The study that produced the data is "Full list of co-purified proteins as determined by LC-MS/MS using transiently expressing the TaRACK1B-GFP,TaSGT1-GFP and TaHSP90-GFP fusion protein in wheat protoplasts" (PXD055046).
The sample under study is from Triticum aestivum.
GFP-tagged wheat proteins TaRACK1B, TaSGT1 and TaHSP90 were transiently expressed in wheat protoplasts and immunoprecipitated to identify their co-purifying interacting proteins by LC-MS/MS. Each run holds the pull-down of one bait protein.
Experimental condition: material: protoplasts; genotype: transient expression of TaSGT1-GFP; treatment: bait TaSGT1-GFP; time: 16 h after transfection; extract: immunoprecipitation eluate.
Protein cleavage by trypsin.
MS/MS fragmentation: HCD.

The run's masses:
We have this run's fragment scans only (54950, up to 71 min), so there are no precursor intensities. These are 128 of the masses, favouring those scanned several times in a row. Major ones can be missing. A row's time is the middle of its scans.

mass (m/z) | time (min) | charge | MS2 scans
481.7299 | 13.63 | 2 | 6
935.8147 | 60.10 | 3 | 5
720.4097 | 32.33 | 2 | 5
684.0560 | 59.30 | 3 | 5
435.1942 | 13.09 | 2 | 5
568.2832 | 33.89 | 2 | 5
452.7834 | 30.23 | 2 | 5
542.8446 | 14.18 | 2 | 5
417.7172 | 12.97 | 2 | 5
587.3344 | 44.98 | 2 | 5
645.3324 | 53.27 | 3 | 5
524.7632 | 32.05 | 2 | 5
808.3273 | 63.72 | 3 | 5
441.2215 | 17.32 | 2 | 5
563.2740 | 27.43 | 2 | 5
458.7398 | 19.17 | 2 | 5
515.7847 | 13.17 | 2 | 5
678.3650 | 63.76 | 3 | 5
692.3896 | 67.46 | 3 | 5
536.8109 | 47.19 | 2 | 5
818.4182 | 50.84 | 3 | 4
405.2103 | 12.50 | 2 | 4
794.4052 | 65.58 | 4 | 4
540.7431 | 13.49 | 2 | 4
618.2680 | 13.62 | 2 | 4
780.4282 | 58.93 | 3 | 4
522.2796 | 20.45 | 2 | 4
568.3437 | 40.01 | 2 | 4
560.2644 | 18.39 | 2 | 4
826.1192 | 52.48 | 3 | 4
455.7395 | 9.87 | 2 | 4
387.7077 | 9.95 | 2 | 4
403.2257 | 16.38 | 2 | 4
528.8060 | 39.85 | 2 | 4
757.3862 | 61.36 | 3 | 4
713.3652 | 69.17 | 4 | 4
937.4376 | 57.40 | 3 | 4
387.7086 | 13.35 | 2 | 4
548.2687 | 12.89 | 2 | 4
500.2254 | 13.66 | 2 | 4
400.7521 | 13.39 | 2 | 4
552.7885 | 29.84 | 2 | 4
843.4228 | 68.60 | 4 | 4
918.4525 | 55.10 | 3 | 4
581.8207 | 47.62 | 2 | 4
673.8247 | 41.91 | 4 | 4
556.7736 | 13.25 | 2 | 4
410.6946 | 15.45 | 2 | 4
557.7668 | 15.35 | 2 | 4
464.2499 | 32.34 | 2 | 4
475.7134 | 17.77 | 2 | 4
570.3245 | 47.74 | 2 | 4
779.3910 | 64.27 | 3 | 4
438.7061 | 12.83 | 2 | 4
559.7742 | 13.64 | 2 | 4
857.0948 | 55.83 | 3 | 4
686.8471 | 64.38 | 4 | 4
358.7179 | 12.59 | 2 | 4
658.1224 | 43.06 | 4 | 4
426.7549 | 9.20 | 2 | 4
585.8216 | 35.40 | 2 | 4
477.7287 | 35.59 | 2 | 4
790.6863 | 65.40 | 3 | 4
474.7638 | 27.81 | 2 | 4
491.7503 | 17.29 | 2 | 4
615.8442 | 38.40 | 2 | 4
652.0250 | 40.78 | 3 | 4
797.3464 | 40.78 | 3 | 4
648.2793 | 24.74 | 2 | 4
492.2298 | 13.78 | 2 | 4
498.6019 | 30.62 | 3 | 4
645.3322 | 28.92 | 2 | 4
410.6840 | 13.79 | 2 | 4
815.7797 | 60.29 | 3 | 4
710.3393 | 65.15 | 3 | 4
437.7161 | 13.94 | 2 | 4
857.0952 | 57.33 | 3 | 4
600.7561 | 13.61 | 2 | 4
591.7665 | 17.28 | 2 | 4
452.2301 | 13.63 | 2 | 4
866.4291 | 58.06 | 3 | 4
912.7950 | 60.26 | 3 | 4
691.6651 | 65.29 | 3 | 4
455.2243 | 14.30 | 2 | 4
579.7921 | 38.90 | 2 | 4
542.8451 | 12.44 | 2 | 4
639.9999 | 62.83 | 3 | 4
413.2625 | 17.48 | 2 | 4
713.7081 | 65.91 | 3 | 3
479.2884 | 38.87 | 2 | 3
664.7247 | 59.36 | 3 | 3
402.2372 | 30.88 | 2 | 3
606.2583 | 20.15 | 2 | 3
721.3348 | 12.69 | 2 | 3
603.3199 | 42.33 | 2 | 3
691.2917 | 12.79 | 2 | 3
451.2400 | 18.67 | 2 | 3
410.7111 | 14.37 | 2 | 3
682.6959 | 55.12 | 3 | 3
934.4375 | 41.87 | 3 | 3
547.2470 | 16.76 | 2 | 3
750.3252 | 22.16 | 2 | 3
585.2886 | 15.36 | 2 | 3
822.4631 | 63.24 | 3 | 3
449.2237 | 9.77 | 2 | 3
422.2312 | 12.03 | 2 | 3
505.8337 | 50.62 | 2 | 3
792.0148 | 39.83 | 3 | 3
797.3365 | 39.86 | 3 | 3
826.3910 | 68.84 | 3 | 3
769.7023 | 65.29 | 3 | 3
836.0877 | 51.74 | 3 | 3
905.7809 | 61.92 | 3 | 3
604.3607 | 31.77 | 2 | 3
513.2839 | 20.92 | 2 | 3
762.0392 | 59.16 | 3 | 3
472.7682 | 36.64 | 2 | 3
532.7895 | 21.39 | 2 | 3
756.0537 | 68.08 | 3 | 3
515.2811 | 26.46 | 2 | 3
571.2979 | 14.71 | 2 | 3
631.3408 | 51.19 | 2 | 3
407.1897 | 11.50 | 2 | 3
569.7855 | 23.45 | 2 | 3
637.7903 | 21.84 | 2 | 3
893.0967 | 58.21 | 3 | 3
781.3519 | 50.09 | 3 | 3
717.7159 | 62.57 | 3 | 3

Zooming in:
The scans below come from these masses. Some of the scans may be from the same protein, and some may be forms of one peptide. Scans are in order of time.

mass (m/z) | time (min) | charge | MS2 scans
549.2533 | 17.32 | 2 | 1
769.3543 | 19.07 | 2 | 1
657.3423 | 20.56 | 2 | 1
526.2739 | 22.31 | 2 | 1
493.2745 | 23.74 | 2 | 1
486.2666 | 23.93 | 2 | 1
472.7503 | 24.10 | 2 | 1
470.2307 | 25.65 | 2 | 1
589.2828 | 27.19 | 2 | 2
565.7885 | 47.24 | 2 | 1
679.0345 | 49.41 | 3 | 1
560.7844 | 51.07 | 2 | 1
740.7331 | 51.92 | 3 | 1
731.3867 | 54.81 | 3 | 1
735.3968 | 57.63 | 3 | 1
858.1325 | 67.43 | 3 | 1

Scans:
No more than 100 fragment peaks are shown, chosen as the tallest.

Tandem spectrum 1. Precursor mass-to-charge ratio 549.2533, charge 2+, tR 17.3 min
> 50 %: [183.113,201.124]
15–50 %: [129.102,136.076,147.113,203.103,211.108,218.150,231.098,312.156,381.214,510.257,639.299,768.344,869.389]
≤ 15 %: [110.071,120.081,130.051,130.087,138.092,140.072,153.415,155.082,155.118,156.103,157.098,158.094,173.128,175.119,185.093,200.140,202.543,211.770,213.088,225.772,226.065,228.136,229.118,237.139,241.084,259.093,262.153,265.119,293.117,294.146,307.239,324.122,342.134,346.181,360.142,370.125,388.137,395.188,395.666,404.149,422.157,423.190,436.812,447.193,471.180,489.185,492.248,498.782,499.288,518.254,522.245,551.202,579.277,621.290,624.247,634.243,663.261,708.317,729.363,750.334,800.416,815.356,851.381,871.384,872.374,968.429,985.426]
Best match: EVTEEEYAK, 99%
Source protein: Endoplasmin homolog (LOC123165837, A0A3B6TYS2)
Peaks accounted for:
ion	m/z
y1-H2O	129.102
y1-NH3	130.087
imm(Y)	136.076
y1	147.113
y2-H2O	200.140
a2	201.124
TE-CO internal	203.103
b2-H2O	211.108
TE-H2O internal	213.088
y2	218.150
b2	229.118
TE internal	231.098
EE-H2O internal	241.084
EE internal	259.093
b3-H2O	312.156
TEE internal	360.142
EEE-H2O internal	370.125
y3	381.214
EEE internal	388.137
EEY-H2O internal	404.149
EEY internal	422.157
TEEE internal	489.185
y4-H2O	492.248
y4	510.257
EEEY internal	551.202
y5-H2O	621.290
y5	639.299
y6-H2O	750.334
y6	768.344
y7-H2O	851.381
y7	869.389

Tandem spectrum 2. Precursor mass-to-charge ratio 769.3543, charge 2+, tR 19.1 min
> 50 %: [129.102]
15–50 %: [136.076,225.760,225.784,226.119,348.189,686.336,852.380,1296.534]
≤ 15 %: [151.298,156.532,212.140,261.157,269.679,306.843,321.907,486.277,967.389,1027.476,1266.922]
Best match: KLAEEDPDEYSNK, 99%
Source protein: Endoplasmin homolog (LOC123165837, A0A3B6TYS2)
Peaks accounted for:
ion	m/z
y1-H2O	129.102
imm(Y)	136.076
y2	261.157
y3	348.189
b6	686.336
y7	852.380
y8	967.389
b9	1027.476
y11	1296.534

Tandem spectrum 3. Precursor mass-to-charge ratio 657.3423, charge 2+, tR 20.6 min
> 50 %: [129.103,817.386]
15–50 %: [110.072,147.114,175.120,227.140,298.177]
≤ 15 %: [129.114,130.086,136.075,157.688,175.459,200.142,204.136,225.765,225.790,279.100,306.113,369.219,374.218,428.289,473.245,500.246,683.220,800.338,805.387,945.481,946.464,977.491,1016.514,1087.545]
Best match: [Acetyl]-ALAAKPSSGDQAR, 99%
Source protein: Glycosyltransferase (LOC123182377, A0A3B5ZXG4)
Peaks accounted for:
ion	m/z
imm(R)	129.114
y1	175.120
AK internal	200.142
b2	227.140
b3	298.177
b4	369.219
y3	374.218
y9^2+	473.245
y10-NH3^2+	500.246
y8	817.386
y9	945.481
y10	1016.514
y11	1087.545

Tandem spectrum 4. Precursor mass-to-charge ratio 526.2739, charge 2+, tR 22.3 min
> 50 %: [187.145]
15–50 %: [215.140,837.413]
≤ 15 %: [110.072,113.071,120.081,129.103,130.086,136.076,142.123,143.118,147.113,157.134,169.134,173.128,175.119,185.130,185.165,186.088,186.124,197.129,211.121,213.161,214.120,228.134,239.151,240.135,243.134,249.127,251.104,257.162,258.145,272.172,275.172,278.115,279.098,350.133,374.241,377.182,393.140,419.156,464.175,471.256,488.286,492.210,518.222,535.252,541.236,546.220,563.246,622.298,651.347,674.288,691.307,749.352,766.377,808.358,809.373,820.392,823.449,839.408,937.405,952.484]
Best match: TLADYNVQK, 99%
Source protein: a variant or close relative of Polyubiquitin (A0A3B6PHJ2)
Peaks accounted for:
ion	m/z
y1-H2O	129.103
y1-NH3	130.086
imm(Y)	136.076
y1	147.113
LA-CO internal	157.134
LA internal	185.130
NV-CO internal	186.124
a2	187.145
b2-H2O	197.129
NV internal	214.120
b2	215.140
VQ internal	228.134
DY-CO internal	251.104
y2-H2O	257.162
y2-NH3	258.145
y2	275.172
YN internal	278.115
DY internal	279.098
ADY internal	350.133
y3	374.241
YNV internal	377.182
DYN internal	393.140
y4-NH3	471.256
y4	488.286
DYNV internal	492.210
y5	651.347
y6-NH3	749.352
y6	766.377
y7-NH3	820.392
y7	837.413

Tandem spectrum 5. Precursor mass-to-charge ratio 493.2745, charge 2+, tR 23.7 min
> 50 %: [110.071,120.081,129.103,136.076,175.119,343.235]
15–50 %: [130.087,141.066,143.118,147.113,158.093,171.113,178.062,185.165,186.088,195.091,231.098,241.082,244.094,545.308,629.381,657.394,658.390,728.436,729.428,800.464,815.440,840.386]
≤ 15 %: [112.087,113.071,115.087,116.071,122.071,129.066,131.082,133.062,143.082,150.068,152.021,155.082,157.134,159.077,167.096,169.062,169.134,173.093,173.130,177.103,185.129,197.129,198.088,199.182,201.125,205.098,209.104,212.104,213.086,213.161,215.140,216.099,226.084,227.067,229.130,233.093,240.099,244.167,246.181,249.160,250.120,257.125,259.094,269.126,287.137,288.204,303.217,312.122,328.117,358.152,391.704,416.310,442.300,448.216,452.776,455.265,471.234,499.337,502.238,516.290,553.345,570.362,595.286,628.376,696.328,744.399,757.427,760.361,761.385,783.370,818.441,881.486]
Best match: NAAALEQIR, 99%
Source protein: Glycosyltransferase (LOC123182377, A0A3B5ZXG4)
Peaks accounted for:
ion	m/z
imm(R-NH3)	112.087
a2	158.093
b2-NH3	169.062
y1	175.119
b2	186.088
a3	229.130
b3-NH3	240.099
b3	257.125
y2	288.204
y4	545.308
y5	658.390
y6	729.428
y7	800.464

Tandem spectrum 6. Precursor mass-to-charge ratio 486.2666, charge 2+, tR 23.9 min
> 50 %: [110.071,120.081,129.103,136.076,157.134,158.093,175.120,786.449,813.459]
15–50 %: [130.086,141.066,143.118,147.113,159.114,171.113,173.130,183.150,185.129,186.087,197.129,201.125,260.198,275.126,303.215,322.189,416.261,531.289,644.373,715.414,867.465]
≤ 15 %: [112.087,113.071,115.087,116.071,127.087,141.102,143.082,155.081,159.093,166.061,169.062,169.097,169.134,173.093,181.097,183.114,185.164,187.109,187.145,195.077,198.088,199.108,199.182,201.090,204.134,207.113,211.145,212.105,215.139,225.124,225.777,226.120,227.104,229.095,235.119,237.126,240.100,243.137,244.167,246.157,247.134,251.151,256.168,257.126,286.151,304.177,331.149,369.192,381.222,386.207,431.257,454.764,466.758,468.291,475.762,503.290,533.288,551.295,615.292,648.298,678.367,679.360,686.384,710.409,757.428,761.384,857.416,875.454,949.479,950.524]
Best match: NAAALDQIR, 90%
Source protein: a variant or close relative of Glycosyltransferase (LOC123182377, A0A3B5ZXG4)
Peaks accounted for:
ion	m/z
imm(R-NH3)	112.087
a2	158.093
b2-NH3	169.062
y1	175.120
b2	186.087
b3-NH3	240.100
AAL internal	256.168
b3	257.126
y3	416.261
y4	531.289
y5	644.373
y6	715.414
y7	786.449

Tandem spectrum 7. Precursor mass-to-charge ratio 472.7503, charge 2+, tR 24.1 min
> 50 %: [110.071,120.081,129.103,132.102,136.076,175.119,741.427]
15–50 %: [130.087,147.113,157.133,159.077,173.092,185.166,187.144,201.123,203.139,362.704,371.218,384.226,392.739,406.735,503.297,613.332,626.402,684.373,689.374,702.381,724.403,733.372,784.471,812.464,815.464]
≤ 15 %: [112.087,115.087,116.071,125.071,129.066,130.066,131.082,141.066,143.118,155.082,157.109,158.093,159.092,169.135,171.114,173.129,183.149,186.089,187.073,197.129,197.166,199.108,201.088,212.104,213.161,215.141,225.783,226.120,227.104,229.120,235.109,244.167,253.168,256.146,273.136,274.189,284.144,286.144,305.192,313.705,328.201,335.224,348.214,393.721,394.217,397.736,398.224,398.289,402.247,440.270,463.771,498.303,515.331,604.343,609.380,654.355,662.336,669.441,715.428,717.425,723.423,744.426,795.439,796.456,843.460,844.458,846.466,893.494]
Best match: TGPWTVQR, 90%
Source protein: ribonuclease P (CFC21_044816, A0A9R1JY31)
Peaks accounted for:
ion	m/z
imm(R-NH3)	112.087
a2	131.082
b2-H2O	141.066
y1-H2O	157.109
y1-NH3	158.093
b2	159.077
imm(W)	159.092
y1	175.119
y6^2+	393.721
y3	402.247
y4	503.297
y5	689.374
y7	843.460

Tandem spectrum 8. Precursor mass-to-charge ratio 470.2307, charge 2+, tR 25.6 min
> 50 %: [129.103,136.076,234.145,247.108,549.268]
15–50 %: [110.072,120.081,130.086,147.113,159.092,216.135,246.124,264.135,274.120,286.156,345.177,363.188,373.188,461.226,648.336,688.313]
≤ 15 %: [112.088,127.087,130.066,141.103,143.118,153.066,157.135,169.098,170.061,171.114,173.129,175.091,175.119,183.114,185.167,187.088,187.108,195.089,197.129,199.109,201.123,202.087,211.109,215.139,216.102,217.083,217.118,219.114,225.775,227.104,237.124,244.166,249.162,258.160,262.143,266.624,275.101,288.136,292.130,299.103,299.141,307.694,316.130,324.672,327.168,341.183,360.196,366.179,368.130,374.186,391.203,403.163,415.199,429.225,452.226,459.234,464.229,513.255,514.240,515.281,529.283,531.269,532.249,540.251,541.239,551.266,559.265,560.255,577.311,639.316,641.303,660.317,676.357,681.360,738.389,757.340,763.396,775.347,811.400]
Best match: QYVWESK, 99%
Source protein: Endoplasmin homolog (LOC123165837, A0A3B6TYS2)
Peaks accounted for:
ion	m/z
y1-H2O	129.103
y1-NH3	130.086
imm(Y)	136.076
y1	147.113
imm(W)	159.092
y2-H2O	216.135
ES internal	217.083
y2-NH3	217.118
y2	234.145
VW-CO internal	258.160
a2	264.135
y4-NH3^2+	266.624
b2-H2O	274.120
b2-NH3	275.101
VW internal	286.156
WE-CO internal	288.136
b2	292.130
WE internal	316.130
y5^2+	324.672
y3-H2O	345.177
y3	363.188
b3-H2O	373.188
b3	391.203
WES internal	403.163
VWE internal	415.199
parent-H2O^2+	461.226
y4	549.268
b4-H2O	559.265
b4-NH3	560.255
y5	648.336
b5-H2O	688.313
b6-H2O	775.347
y6	811.400

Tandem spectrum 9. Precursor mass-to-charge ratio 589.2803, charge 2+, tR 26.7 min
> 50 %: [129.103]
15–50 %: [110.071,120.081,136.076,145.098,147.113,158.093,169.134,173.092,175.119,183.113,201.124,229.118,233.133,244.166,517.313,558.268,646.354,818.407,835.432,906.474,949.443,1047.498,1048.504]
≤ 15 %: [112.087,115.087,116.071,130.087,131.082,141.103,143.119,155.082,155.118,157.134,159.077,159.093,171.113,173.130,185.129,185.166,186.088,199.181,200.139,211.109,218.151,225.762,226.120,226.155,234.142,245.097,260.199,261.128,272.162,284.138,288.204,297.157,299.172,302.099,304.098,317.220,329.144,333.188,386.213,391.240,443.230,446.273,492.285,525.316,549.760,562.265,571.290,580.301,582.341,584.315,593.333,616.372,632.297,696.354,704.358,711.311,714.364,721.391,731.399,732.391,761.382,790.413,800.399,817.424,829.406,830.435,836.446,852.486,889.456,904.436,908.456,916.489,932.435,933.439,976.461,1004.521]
Best match: EVMGDEAISAR, 99%
Source protein: Glycosyltransferase (LOC123182377, A0A3B5ZXG4)
Peaks accounted for:
ion	m/z
imm(R-NH3)	112.087
y1-NH3	158.093
y1	175.119
a2	201.124
b2-H2O	211.109
b2	229.118
AIS internal	272.162
GDE internal	302.099
MGD internal	304.098
y3	333.188
y4	446.273
y5	517.313
y6	646.354
y7	761.382
y8-H2O	800.399
y8	818.407
y9	949.443
y10	1048.504

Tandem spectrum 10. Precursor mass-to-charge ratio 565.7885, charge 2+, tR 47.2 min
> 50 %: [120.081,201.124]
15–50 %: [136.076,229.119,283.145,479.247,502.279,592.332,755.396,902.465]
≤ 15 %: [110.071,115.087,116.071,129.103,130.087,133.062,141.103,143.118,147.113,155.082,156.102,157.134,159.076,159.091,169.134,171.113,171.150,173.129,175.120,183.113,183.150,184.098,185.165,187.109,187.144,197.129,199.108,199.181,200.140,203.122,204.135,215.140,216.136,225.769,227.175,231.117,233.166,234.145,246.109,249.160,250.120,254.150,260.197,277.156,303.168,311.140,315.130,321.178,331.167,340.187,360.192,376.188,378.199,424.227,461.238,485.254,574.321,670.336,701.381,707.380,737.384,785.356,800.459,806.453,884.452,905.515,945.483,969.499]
Best match: DIFYLTGSSK, 99%
Source protein: Endoplasmin homolog (LOC123165837, A0A3B6TYS2)
Peaks accounted for:
ion	m/z
imm(F)	120.081
y1-H2O	129.103
y1-NH3	130.087
imm(Y)	136.076
y1	147.113
TG internal	159.076
LT-CO internal	187.144
LT-H2O internal	197.129
a2	201.124
LT internal	215.140
y2-H2O	216.136
b2	229.119
y2	234.145
TGS internal	246.109
YL-CO internal	249.160
YL internal	277.156
FY-CO internal	283.145
y3-H2O	303.168
FY internal	311.140
y3	321.178
y4-H2O	360.192
b3	376.188
y4	378.199
IFY internal	424.227
y5-H2O	461.238
y5	479.247
y6-H2O	574.321
y6	592.332
y7-H2O	737.384
y7	755.396
y8-H2O	884.452
y8	902.465

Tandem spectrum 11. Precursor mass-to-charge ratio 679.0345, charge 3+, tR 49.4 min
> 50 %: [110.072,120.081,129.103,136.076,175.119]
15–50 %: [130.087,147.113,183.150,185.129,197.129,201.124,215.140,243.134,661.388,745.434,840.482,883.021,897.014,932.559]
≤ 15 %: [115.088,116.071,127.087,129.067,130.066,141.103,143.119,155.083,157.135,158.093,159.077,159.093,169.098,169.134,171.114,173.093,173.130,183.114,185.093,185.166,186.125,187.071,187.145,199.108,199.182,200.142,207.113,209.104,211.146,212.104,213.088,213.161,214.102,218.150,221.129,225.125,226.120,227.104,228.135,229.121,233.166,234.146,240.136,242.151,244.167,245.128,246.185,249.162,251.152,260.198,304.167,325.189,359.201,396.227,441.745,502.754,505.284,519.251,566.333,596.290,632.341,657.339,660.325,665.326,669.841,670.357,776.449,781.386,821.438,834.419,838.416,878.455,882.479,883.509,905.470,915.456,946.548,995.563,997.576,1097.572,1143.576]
Best match: LAAHQYNQLLHLLASADR picked at isotope +1, 90%
Source protein: ribonuclease P (CFC21_044816, A0A9R1JY31)
Peaks accounted for:
ion	m/z
imm(H)	110.072
imm(Y)	136.076
a2	157.135
y1-NH3	158.093
y1	175.119
b2	185.129
y8^2+	441.745
y5	519.251
y6	632.341
y7	745.434
y14^2+	821.438
y8	882.479
y9	995.563

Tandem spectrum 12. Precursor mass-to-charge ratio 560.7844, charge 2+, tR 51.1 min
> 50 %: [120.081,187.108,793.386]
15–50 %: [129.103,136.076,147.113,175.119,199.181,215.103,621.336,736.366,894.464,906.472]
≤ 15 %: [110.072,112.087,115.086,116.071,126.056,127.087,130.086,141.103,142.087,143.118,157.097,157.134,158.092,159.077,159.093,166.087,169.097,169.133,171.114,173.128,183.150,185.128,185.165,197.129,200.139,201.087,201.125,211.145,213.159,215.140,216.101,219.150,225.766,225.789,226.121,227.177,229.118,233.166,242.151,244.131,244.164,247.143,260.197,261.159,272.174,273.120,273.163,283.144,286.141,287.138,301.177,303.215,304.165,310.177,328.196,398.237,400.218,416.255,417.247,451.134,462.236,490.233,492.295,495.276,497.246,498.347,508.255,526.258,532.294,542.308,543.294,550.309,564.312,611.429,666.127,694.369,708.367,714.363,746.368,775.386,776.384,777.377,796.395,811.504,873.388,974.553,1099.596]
Best match: DVLGDGFLER, 99%
Source protein: a variant or close relative of Glycosyltransferase (LOC123182377, A0A3B5ZXG4)
Peaks accounted for:
ion	m/z
imm(R-NH3)	112.087
imm(F)	120.081
LG-CO internal	143.118
y1-NH3	158.092
LG internal	171.114
y1	175.119
VL-CO internal	185.165
a2	187.108
VL internal	213.159
b2	215.103
FL-CO internal	233.166
FL internal	261.159
LGD internal	286.141
y2-NH3	287.138
y2	304.165
b3-H2O	310.177
y3-NH3	400.218
y3	417.247
y4	564.312
y5	621.336
y6	736.366
y7	793.386
y8	906.472

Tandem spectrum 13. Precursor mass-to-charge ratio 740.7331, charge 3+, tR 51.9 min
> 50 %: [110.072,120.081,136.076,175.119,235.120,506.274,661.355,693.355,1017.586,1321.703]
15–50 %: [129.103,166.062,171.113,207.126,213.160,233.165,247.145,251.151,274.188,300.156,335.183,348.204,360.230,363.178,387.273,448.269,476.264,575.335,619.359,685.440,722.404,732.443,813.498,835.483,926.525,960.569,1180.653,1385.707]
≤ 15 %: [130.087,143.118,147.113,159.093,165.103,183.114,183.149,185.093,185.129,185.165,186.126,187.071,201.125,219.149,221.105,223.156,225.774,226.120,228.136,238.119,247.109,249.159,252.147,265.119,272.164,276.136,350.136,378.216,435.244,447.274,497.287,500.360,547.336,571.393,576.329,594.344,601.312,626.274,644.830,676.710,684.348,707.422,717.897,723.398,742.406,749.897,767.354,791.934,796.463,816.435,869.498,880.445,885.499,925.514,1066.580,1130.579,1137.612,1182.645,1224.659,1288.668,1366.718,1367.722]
Best match: GAPHLVFIPSAGM[Oxidation]GHLLPFSR, 99%
Source protein: Glycosyltransferase (LOC123182377, A0A3B5ZXG4)
Peaks accounted for:
ion	m/z
imm(H)	110.072
imm(F)	120.081
y1	175.119
b3	226.120
a4	335.183
PHL internal	348.204
LVF internal	360.230
b4	363.178
PHLV internal	447.274
a5	448.269
b5	476.264
HLVF internal	497.287
y4	506.274
a6	547.336
b6	575.335
PHLVF internal	594.344
y11^2+	601.312
y5	619.359
y12^2+	644.830
y13-CH4SO^2+	661.355
y13-H2O^2+	684.348
y13^2+	693.355
PHLVFI internal	707.422
y14-CH4SO^2+	717.897
b7	722.404
y6	732.443
y14^2+	749.897
b8	835.483
y7	869.498
y8	926.525
y10-CH4SO	1066.580
y10	1130.579
y12-CH4SO	1224.659
y13-CH4SO	1321.703
y13	1385.707
Looks chimeric with: LGEYGFQNALIVR [z=2] - b2 171.113, y2 274.188, b3 300.156, y3 387.273, y4 500.360, y5 571.393, y6 685.440, y7 813.498, y8 960.569, y9 1017.586, y10 1180.653, y12 1366.718

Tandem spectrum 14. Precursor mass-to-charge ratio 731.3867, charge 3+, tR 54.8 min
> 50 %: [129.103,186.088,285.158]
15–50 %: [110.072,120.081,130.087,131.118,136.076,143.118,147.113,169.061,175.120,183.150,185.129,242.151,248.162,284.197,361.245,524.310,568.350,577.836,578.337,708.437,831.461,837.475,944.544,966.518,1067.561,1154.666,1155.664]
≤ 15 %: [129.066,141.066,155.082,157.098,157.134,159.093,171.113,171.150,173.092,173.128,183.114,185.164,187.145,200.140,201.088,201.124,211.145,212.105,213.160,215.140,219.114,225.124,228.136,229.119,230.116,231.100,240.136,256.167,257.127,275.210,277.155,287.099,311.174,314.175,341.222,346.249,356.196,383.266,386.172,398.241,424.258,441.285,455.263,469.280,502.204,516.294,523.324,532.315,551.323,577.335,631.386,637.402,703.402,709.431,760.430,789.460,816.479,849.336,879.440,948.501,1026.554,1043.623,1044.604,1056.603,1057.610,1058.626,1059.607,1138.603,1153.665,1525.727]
Best match: GQVLAVVGGGDTATEEAIYLTK, 99%
Peaks accounted for:
ion	m/z
y1-H2O	129.103
y1-NH3	130.087
imm(Y)	136.076
y1	147.113
b2-NH3	169.061
b2	186.088
y2	248.162
VVG internal	256.167
VLA internal	284.197
b3	285.158
GGGD internal	287.099
EAI internal	314.175
QVL internal	341.222
y3	361.245
VLAV internal	383.266
b4	398.241
a5	441.285
b5	469.280
y4	524.310
b6-NH3	551.323
b6	568.350
y5	637.402
y6	708.437
y7	837.475
y8-H2O	948.501
y8	966.518
y9	1067.561
y10	1138.603

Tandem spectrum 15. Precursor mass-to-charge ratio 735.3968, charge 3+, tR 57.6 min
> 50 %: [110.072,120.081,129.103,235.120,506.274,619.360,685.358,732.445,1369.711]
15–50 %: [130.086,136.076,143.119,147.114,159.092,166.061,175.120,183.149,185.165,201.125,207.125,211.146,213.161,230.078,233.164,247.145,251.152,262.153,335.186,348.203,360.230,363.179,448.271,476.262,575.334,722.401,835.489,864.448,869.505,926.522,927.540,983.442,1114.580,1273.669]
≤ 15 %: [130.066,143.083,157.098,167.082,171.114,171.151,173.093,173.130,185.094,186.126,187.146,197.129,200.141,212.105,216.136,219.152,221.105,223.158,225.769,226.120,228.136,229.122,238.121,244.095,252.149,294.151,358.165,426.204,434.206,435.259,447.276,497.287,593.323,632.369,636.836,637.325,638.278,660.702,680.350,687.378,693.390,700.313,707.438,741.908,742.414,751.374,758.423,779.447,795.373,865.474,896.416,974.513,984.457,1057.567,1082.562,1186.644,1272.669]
Relative to scan 13, the neutral mass is about 16.01 Da lighter. The peaks in common include scan 13's b7, b8, y1, y4, y5, y6, y7 and y8. Shifted by that mass, divided by the ion's charge: that scan's y10 to 1114.580, y12^2+ to 636.836, y13 to 1369.711, y13^2+ to 685.358, y14^2+ to 741.908.
Best match: GAPHLVFIPSAGMGHLLPFSR, 99%
Source protein: Glycosyltransferase (LOC123182377, A0A3B5ZXG4)
Peaks accounted for:
ion	m/z
imm(H)	110.072
imm(F)	120.081
PS-CO internal	157.098
PS-H2O internal	167.082
y1	175.120
IP-CO internal	183.149
PS internal	185.094
LV-CO internal	185.165
PH-CO internal	207.125
IP internal	211.146
LV internal	213.161
VF-CO internal	219.152
HL-CO internal	223.158
b3	226.120
PH internal	235.120
VF internal	247.145
HL internal	251.152
y2	262.153
a4	335.186
PHL internal	348.203
LVF internal	360.230
b4	363.179
y7^2+	435.259
PHLV internal	447.276
a5	448.271
b5	476.262
HLVF internal	497.287
y4	506.274
b6	575.334
y11^2+	593.323
y5	619.360
y12^2+	636.836
y13^2+	685.358
b7	722.401
y6	732.445
y14^2+	741.908
y14^2+ isotope	742.414
b8	835.489
y7	869.505
y8	926.522
y9	1057.567
y10	1114.580
y12	1272.669
y12 isotope	1273.669
y13	1369.711

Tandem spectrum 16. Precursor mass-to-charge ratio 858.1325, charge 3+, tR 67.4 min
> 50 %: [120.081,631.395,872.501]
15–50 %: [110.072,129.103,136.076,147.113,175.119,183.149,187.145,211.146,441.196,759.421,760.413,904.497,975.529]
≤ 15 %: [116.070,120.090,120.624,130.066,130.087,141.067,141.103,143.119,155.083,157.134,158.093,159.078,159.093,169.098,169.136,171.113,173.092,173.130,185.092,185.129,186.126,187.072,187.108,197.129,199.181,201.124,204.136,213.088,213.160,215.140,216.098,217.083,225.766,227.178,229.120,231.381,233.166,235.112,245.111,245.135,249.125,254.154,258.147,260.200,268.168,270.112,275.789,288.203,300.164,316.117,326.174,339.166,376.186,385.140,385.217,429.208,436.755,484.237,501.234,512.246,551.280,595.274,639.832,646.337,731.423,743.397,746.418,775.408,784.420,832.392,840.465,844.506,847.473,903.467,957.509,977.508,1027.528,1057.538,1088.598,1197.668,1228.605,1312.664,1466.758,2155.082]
Best match: RIDFNLLPLDDATLAGTDPFVLR, 99%
Source protein: Glycosyltransferase (LOC123182377, A0A3B5ZXG4)
Peaks accounted for:
ion	m/z
imm(F)	120.081
GT-H2O internal	141.067
AT-H2O internal	155.083
LA-CO internal	157.134
y1-NH3	158.093
GT internal	159.078
AT internal	173.092
y1	175.119
LP-CO internal	183.149
DP-CO internal	185.092
LA internal	185.129
DA internal	187.072
TL-CO internal	187.145
TL-H2O internal	197.129
LL-CO internal	199.181
ID-CO internal	201.124
LP internal	211.146
DP internal	213.088
VL internal	213.160
TL internal	215.140
TD internal	217.083
LL internal	227.178
ID internal	229.120
y2	288.203
PLD internal	326.174
IDF internal	376.186
b3	385.217
b7^2+	436.755
PLDD internal	441.196
y5	631.395
b5	646.337
a6	731.423
y6	746.418
b6	759.421
a7	844.506
y7	847.473
b7	872.501
y8	904.497
y9-H2O	957.509
y9	975.529
y10	1088.598
b10	1197.668
b11	1312.664
b13-H2O	1466.758

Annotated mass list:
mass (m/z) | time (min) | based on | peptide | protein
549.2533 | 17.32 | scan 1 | EVTEEEYAK | Endoplasmin homolog (A0A3B6TYS2)
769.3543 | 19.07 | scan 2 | KLAEEDPDEYSNK | Endoplasmin homolog (A0A3B6TYS2)
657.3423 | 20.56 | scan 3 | [Acetyl]-ALAAKPSSGDQAR | Glycosyltransferase (A0A3B5ZXG4)
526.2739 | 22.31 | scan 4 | TLADYNVQK | a variant or close relative of Polyubiquitin (A0A3B6PHJ2)
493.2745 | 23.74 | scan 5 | NAAALEQIR | Glycosyltransferase (A0A3B5ZXG4)
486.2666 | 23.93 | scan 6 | NAAALDQIR | a variant or close relative of Glycosyltransferase (A0A3B5ZXG4)
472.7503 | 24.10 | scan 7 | TGPWTVQR | ribonuclease P (A0A9R1JY31)
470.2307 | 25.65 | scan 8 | QYVWESK | Endoplasmin homolog (A0A3B6TYS2)
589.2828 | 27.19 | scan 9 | EVMGDEAISAR | Glycosyltransferase (A0A3B5ZXG4)
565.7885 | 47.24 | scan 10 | DIFYLTGSSK | Endoplasmin homolog (A0A3B6TYS2)
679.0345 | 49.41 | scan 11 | LAAHQYNQLLHLLASADR picked at isotope +1 | ribonuclease P (A0A9R1JY31)
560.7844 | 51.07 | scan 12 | DVLGDGFLER | a variant or close relative of Glycosyltransferase (A0A3B5ZXG4)
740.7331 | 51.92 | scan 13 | GAPHLVFIPSAGM[Oxidation]GHLLPFSR | Glycosyltransferase (A0A3B5ZXG4)
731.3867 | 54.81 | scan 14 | GQVLAVVGGGDTATEEAIYLTK | -
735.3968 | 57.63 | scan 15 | GAPHLVFIPSAGMGHLLPFSR | Glycosyltransferase (A0A3B5ZXG4)
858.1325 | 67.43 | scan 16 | RIDFNLLPLDDATLAGTDPFVLR | Glycosyltransferase (A0A3B5ZXG4)

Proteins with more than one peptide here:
- Scans 1, 2, 8 and 10: 4 peptides of Endoplasmin homolog (LOC123165837, A0A3B6TYS2). These scans cover residues 251-257, 381-389, 508-520 and 593-602 of its 836 residues.
- Scans 3, 5, 6, 9, 12, 13, 15 and 16: 7 peptides of Glycosyltransferase (LOC123182377, A0A3B5ZXG4) or of its close relatives.
- Scans 7 and 11: 2 peptides of ribonuclease P (CFC21_044816, A0A9R1JY31). These scans cover residues 99-116 and 299-306 of its 590 residues.